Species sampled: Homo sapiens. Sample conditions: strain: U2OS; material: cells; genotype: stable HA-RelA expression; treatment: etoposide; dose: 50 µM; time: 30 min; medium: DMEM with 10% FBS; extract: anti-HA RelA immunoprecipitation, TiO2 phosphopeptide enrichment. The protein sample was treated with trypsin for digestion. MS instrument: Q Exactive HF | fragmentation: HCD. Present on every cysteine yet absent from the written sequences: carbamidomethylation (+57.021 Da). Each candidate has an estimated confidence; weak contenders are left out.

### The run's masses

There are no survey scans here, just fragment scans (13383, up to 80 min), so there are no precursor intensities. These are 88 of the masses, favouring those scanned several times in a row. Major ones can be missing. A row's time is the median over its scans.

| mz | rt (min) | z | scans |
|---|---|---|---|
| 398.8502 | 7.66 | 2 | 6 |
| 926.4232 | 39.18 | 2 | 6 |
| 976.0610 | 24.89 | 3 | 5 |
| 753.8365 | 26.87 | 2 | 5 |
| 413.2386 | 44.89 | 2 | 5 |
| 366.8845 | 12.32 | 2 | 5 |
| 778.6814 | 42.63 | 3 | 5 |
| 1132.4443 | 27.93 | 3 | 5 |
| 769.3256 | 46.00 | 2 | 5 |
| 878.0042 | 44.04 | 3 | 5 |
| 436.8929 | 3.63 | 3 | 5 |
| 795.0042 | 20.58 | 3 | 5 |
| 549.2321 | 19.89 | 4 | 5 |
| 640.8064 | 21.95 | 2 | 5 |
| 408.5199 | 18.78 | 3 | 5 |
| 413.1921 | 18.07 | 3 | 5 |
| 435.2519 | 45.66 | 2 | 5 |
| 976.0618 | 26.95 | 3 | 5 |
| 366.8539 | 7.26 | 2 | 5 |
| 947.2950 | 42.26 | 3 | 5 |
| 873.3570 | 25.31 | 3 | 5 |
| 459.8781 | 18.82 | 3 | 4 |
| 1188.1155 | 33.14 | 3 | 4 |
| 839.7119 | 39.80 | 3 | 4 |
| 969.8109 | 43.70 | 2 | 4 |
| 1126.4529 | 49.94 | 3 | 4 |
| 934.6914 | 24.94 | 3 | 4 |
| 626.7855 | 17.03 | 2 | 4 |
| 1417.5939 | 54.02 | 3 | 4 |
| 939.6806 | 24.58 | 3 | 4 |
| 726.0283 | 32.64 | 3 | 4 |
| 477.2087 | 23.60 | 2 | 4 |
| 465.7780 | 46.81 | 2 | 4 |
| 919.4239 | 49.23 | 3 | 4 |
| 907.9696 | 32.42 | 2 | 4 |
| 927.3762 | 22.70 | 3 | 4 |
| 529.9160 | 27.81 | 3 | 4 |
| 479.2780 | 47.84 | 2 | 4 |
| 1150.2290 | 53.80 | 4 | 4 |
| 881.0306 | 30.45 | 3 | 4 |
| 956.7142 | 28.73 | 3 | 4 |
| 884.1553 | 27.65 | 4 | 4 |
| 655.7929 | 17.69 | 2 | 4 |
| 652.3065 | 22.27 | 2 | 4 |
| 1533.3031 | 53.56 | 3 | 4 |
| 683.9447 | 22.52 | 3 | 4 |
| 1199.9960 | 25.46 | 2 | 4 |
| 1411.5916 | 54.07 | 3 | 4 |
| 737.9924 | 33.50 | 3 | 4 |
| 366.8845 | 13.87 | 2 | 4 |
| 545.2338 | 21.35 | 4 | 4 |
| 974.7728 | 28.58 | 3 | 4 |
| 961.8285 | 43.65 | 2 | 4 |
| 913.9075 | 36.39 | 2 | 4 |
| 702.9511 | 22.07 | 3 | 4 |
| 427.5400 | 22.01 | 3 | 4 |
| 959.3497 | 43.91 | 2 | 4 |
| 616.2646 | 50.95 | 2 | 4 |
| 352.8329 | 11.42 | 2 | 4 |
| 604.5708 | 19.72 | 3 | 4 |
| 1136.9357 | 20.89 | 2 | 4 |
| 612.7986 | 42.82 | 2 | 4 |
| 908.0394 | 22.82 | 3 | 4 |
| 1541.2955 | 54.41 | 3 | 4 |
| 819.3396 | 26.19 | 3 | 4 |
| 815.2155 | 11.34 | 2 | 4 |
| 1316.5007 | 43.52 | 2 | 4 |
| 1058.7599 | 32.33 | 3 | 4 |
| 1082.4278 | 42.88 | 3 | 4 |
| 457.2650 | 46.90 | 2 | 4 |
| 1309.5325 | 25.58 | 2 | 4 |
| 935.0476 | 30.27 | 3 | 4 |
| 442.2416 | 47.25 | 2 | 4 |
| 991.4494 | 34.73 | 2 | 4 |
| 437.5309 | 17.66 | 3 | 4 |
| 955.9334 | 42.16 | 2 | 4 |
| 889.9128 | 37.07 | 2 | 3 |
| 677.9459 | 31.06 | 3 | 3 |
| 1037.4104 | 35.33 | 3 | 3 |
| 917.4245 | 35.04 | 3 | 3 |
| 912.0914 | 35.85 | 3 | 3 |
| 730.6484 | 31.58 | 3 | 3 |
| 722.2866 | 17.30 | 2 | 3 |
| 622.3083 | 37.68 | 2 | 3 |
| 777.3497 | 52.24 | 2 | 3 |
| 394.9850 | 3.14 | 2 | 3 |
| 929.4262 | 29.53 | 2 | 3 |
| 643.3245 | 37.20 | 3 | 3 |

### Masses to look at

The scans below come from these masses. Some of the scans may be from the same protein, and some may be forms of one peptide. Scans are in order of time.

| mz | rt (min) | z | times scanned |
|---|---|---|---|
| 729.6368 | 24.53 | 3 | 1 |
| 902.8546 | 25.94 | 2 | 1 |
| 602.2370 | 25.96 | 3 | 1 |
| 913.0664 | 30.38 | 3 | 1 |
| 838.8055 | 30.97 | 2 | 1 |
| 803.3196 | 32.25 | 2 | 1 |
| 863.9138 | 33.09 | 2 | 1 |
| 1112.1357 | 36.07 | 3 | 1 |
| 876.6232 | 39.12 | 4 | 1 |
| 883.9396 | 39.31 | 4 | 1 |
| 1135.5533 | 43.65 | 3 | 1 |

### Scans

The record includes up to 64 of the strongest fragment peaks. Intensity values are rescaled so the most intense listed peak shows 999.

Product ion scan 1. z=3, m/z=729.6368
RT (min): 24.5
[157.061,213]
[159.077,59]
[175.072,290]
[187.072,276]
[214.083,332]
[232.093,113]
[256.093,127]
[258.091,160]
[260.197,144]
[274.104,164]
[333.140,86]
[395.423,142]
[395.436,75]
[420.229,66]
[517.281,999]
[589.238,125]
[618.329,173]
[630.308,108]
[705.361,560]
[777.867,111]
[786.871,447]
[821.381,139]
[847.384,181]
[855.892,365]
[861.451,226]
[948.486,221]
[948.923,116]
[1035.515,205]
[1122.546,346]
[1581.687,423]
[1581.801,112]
First choice: SSGESS[Phospho]PSEHSSSGVSTPCLK
Probability correct: 0.95
From: StAR-related lipid transfer protein 13 (STARD13, Q9Y3M8)
Annotated peaks: 157.061 = b2-H2O+ | 159.077 = int(GE-CO) | 175.072 = b2+ | 187.072 = int(GE) | 214.083 = b3-H2O+ | 232.093 = b3+ | 256.093 = int(SGE-H2O) | 258.091 = int(PC) | 260.197 = y2+ | 274.104 = int(SGE) | 420.229 = y3+ | 517.281 = y4+ | 618.329 = y5+ | 630.308 = y12++ | 705.361 = y6+ | 777.867 = y15-H2O++ | 786.871 = y15++ | 821.381 = y16-H3PO4++ | 861.451 = y8+ | 948.486 = y9+ | 1035.515 = y10+ | 1122.546 = y11+

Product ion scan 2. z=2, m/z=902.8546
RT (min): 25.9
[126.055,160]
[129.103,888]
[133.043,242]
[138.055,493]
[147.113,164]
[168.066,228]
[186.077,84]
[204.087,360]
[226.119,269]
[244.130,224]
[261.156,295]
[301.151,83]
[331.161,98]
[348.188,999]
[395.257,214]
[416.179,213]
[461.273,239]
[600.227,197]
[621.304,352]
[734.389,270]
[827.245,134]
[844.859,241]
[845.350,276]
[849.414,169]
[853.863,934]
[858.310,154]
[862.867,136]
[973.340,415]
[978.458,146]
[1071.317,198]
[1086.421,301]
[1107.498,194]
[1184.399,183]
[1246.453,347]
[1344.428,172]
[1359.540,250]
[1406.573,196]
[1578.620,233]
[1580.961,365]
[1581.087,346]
First choice: KGDDS[Phospho]DEEDLCISNK
Probability correct: 0.99
From: StAR-related lipid transfer protein 13 (STARD13, Q9Y3M8)
Annotated peaks: 129.103 = y1-H2O+ | 133.043 = immonium C(cam) | 147.113 = y1+ | 244.130 = y2-NH3+ | 261.156 = y2+ | 301.151 = b3+ | 331.161 = y3-NH3+ | 348.188 = y3+ | 416.179 = b4+ | 461.273 = y4+ | 600.227 = b6-H3PO4+ | 621.304 = y5+ | 734.389 = y6+ | 827.245 = b7+ | 849.414 = y7+ | 853.863 = precursor-H3PO4++ | 858.310 = b8-H3PO4+ | 973.340 = b9-H3PO4+ | 978.458 = y8+ | 1071.317 = b9+ | 1086.421 = b10-H3PO4+ | 1107.498 = y9+ | 1184.399 = b10+ | 1246.453 = b11-H3PO4+ | 1344.428 = b11+ | 1359.540 = b12-H3PO4+ | 1406.573 = y12-H3PO4+ | 1578.620 = y14-H3PO4+

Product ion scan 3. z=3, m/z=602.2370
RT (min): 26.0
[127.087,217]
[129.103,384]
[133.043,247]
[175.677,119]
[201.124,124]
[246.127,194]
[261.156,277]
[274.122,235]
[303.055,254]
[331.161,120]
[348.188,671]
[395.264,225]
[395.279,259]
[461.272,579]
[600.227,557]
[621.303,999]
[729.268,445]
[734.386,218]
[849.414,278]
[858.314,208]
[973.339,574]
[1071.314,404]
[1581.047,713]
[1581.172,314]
The same neutral mass as scan 2, at another charge and at about the same time. Shared peaks include that scan's b9+, y2+, y3+, y4+, y5+, y6+ and y7+.
First choice: KGDDS[Phospho]DEEDLCISNK
Probability correct: 0.99
From: StAR-related lipid transfer protein 13 (STARD13, Q9Y3M8)
Annotated peaks: 129.103 = y1-H2O+ | 133.043 = immonium C(cam) | 201.124 = int(IS) | 246.127 = int(LC-CO) | 261.156 = y2+ | 274.122 = int(LC) | 331.161 = y3-NH3+ | 348.188 = y3+ | 461.272 = y4+ | 600.227 = b6-H3PO4+ | 621.303 = y5+ | 729.268 = b12++ | 734.386 = y6+ | 849.414 = y7+ | 858.314 = b8-H3PO4+ | 973.339 = b9-H3PO4+ | 1071.314 = b9+

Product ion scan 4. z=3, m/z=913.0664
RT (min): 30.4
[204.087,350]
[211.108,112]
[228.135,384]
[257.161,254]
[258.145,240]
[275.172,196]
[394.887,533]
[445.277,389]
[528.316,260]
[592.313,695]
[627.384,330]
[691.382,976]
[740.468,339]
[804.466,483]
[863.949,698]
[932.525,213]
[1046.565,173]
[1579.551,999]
First choice: LNES[Phospho]DEQHQENEGTNQLVM[Oxidation]GIQK
Probability correct: 0.80
Could also be: LNESDEQHQENEGT[Phospho]NQLVM[Oxidation]GIQK (0.10)
Positional isomers that this scan does not fully resolve.
From: Transcription initiation factor TFIID subunit 7 (TAF7, Q15545)
Annotated peaks, taking the likeliest candidate: 211.108 = b2-NH3+ | 228.135 = b2+ | 257.161 = y2-H2O+ | 258.145 = y2-NH3+ | 275.172 = y2+ | 445.277 = y4+ | 528.316 = y5-CH4SO+ | 592.313 = y5+ | 627.384 = y6-CH4SO+ | 691.382 = y6+ | 740.468 = y7-CH4SO+ | 804.466 = y7+ | 932.525 = y8+ | 1046.565 = y9+

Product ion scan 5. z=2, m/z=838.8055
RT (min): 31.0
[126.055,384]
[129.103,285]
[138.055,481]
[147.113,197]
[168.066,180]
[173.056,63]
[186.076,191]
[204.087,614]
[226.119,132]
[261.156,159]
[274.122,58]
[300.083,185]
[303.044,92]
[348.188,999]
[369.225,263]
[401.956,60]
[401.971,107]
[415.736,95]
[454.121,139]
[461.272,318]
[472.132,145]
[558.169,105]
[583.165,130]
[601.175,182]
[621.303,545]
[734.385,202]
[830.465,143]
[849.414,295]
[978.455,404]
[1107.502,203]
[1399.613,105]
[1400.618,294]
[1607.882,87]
Against scan 3, this peptide measures about 128.09 Da lighter. The peaks in common include that scan's y2+, y3+, y4+, y5+, y6+ and y7+.
First choice: GDDS[Phospho]DEEDLCISNK
Probability correct: 0.99
From: StAR-related lipid transfer protein 13 (STARD13, Q9Y3M8)
Annotated peaks: 129.103 = y1-H2O+ | 147.113 = y1+ | 173.056 = b2+ | 261.156 = y2+ | 274.122 = int(LC) | 348.188 = y3+ | 461.272 = y4+ | 472.132 = b5-H3PO4+ | 601.175 = b6-H3PO4+ | 621.303 = y5+ | 734.385 = y6+ | 849.414 = y7+ | 978.455 = y8+ | 1107.502 = y9+

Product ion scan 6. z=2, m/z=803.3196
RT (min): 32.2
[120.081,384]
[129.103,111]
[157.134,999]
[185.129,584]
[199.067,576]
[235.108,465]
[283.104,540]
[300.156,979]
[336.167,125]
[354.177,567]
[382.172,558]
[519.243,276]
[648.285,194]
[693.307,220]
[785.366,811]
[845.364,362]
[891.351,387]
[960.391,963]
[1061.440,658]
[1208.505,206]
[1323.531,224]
First choice: ALDFTDS[Phospho]QENEEK
Probability correct: 0.99
From: Ubiquitin carboxyl-terminal hydrolase 1 (USP1, O94782)
Annotated peaks: 120.081 = immonium F | 129.103 = y1-H2O+ | 157.134 = a2+ | 185.129 = b2+ | 300.156 = b3+ | 519.243 = y4+ | 648.285 = y5+ | 845.364 = y7-H3PO4+ | 960.391 = y8-H3PO4+ | 1061.440 = y9-H3PO4+ | 1208.505 = y10-H3PO4+ | 1323.531 = y11-H3PO4+

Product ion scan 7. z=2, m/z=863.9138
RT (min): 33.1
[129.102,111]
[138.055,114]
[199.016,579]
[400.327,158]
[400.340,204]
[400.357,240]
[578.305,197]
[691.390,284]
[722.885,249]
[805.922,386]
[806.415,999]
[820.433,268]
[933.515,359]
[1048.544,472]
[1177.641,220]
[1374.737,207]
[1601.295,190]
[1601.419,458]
First choice: QGS[Phospho]PTKDIEIQFQR
Probability correct: 0.90
From: Rho guanine nucleotide exchange factor TIAM2 (TIAM2, Q8IVF5)
Annotated peaks: 578.305 = y4+ | 691.390 = y5+ | 820.433 = y6+ | 933.515 = y7+ | 1048.544 = y8+ | 1374.737 = y11+

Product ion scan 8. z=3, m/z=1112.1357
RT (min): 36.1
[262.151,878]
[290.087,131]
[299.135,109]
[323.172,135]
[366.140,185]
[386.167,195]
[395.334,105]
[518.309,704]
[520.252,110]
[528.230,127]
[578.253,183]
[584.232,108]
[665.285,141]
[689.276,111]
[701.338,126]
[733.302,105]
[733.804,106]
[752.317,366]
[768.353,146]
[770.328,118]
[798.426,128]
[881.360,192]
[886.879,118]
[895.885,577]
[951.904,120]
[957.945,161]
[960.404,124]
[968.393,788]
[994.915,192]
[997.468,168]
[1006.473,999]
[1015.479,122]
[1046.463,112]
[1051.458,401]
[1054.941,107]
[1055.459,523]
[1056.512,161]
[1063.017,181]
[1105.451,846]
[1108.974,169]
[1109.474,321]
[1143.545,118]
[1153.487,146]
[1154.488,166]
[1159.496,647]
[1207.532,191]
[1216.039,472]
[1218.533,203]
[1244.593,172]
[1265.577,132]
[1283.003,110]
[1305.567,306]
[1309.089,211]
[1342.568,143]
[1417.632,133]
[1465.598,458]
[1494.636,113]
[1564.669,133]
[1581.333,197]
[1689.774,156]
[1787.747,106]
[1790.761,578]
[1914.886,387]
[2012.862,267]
First choice: NTTSSESVLTDLS[Phospho]EPEVCSIHSESSGGSDSR
Probability correct: 0.99
From: StAR-related lipid transfer protein 13 (STARD13, Q9Y3M8)
Annotated peaks: 262.151 = y2+ | 299.135 = b3-H2O+ | 386.167 = b4-H2O+ | 578.253 = y6+ | 665.285 = y7+ | 689.276 = b7-H2O+ | 733.302 = y14++ | 733.804 = y14++ isotope | 752.317 = y8+ | 881.360 = y9+ | 886.879 = y17-H2O++ | 895.885 = y17++ | 960.404 = y18++ | 968.393 = y10+ | 994.915 = y19-H3PO4++ | 1051.458 = y20-H3PO4++ | 1105.451 = y11+ | 1108.974 = y21-H3PO4++ | 1109.474 = y21-H3PO4++ isotope | 1159.496 = y22-H3PO4++ | 1216.039 = y23-H3PO4++ | 1218.533 = y12+ | 1265.577 = y24-H3PO4++ | 1305.567 = y13+ | 1309.089 = y25-H3PO4++ | 1465.598 = y14+ | 1564.669 = y15+ | 1790.761 = y17+

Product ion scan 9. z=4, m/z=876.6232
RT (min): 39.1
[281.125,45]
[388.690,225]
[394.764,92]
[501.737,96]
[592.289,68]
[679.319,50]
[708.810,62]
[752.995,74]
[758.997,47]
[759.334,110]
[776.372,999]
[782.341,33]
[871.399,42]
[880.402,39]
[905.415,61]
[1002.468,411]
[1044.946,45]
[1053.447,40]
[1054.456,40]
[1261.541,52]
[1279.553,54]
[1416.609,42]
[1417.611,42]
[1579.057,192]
First choice: ELCDDEKEFIHFPVCEGTS[Phospho]QPEPSCSAVR
Probability correct: 0.60
Could also be: ELCDDEKEFIHFPVCEGT[Phospho]SQPEPSCSAVR (0.30)
Positional isomers that this scan does not fully resolve.
From: Myb/SANT-like DNA-binding domain-containing protein 3 (MSANTD3, Q96H12)
Annotated peaks, taking the likeliest candidate: 388.690 = y7++ | 501.737 = y9++ | 592.289 = y5+ | 679.319 = y6+ | 708.810 = b11++ | 776.372 = y7+ | 782.341 = b12++ | 871.399 = b14-H2O++ | 880.402 = b14++ | 905.415 = y8+ | 1002.468 = y9+ | 1044.946 = b17-NH3++ | 1053.447 = b17++ | 1261.541 = b10-H2O+ | 1279.553 = b10+ | 1416.609 = b11+ | 1417.611 = b11+ isotope

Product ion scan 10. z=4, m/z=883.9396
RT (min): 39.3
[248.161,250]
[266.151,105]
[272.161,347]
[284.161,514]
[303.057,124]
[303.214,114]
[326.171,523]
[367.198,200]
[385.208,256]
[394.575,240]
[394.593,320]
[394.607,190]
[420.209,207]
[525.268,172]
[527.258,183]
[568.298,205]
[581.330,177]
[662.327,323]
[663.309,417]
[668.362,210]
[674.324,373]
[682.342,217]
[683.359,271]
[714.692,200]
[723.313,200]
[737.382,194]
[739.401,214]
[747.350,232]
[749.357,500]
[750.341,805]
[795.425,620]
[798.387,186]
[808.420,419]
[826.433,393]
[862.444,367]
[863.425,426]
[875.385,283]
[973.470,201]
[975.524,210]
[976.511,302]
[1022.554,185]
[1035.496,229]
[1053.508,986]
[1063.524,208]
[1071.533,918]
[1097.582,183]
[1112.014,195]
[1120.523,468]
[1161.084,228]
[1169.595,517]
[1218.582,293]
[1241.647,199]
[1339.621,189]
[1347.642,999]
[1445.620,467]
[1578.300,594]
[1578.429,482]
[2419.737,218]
First choice: SALPVSPSISSAPVPVEIENLPQS[Phospho]PGTDQHDRK
Probability correct: 0.90
From: Band 4.1-like protein 5 (EPB41L5, Q9HCM4)
Annotated peaks: 266.151 = int(PVS-H2O) | 272.161 = b3+ | 284.161 = int(PVS) | 303.214 = y2+ | 326.171 = int(PVE) | 385.208 = int(SPSI) | 527.258 = y9++ | 568.298 = int(PVEIE) | 581.330 = int(PVSPSI) | 674.324 = y12-H3PO4++ | 682.342 = int(PVEIEN) | 683.359 = y5+ | 723.313 = y12++ | 739.401 = b8+ | 747.350 = y19+++ | 798.387 = y6+ | 973.470 = y17-H3PO4++ | 1035.496 = y9-H2O+ | 1053.508 = y9+ | 1071.533 = y19-H3PO4++ | 1097.582 = b12+ | 1112.014 = y19-NH3++ | 1120.523 = y19++ | 1169.595 = y21-H3PO4++ | 1218.582 = y21++ | 1347.642 = y12-H3PO4+ | 1445.620 = y12+

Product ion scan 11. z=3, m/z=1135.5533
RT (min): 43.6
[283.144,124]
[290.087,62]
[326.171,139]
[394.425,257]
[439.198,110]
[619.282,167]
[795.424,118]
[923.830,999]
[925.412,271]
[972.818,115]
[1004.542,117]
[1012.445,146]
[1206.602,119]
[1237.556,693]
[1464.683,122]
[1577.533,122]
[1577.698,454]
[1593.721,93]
First choice: SALPVS[Phospho]PSISSAPVPVEIENLPQSPGTDQHDR
Probability correct: 0.30
Could also be: SALPVSPSISS[Phospho]APVPVEIENLPQSPGTDQHDR (0.10); SALPVSPS[Phospho]ISSAPVPVEIENLPQSPGTDQHDR (0.05); SALPVSPSIS[Phospho]SAPVPVEIENLPQSPGTDQHDR (0.05); anything else (0.50)
Positional isomers that this scan does not fully resolve.
From: Band 4.1-like protein 5 (EPB41L5, Q9HCM4), if the peptide is right
Annotated peaks, taking the likeliest candidate: 326.171 = int(PVE) | 619.282 = y11++ | 925.412 = y8+ | 1012.445 = y9+ | 1237.556 = y11+ | 1464.683 = y13+ | 1593.721 = y14+

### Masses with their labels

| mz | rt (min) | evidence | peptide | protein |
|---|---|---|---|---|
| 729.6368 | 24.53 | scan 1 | SSGESS[Phospho]PSEHSSSGVSTPCLK | STARD13 |
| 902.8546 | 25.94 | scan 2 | KGDDS[Phospho]DEEDLCISNK | STARD13 |
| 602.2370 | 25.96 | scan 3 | KGDDS[Phospho]DEEDLCISNK | STARD13 |
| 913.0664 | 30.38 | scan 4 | LNES[Phospho]DEQHQENEGTNQLVM[Oxidation]GIQK (site uncertain) | TAF7 |
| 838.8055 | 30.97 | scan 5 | GDDS[Phospho]DEEDLCISNK | STARD13 |
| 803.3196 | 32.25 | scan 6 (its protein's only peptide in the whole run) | ALDFTDS[Phospho]QENEEK | USP1 (rests on one peptide) |
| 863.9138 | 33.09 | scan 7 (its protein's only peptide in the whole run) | QGS[Phospho]PTKDIEIQFQR | TIAM2 (rests on one peptide) |
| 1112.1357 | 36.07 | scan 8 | NTTSSESVLTDLS[Phospho]EPEVCSIHSESSGGSDSR | STARD13 |
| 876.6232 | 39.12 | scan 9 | ELCDDEKEFIHFPVCEGTS[Phospho]QPEPSCSAVR (site uncertain) | MSANTD3 |
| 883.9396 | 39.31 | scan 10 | SALPVSPSISSAPVPVEIENLPQS[Phospho]PGTDQHDRK | EPB41L5 |
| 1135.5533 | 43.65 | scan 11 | SALPVS[Phospho]PSISSAPVPVEIENLPQSPGTDQHDR (only a guess) | EPB41L5, if the peptide is right |

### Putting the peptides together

- Scans 1, 2, 3, 5 and 8: 4 peptides of StAR-related lipid transfer protein 13 (STARD13, Q9Y3M8). These scans cover residues 129-143, 179-209 and 329-349 of its 1113 residues.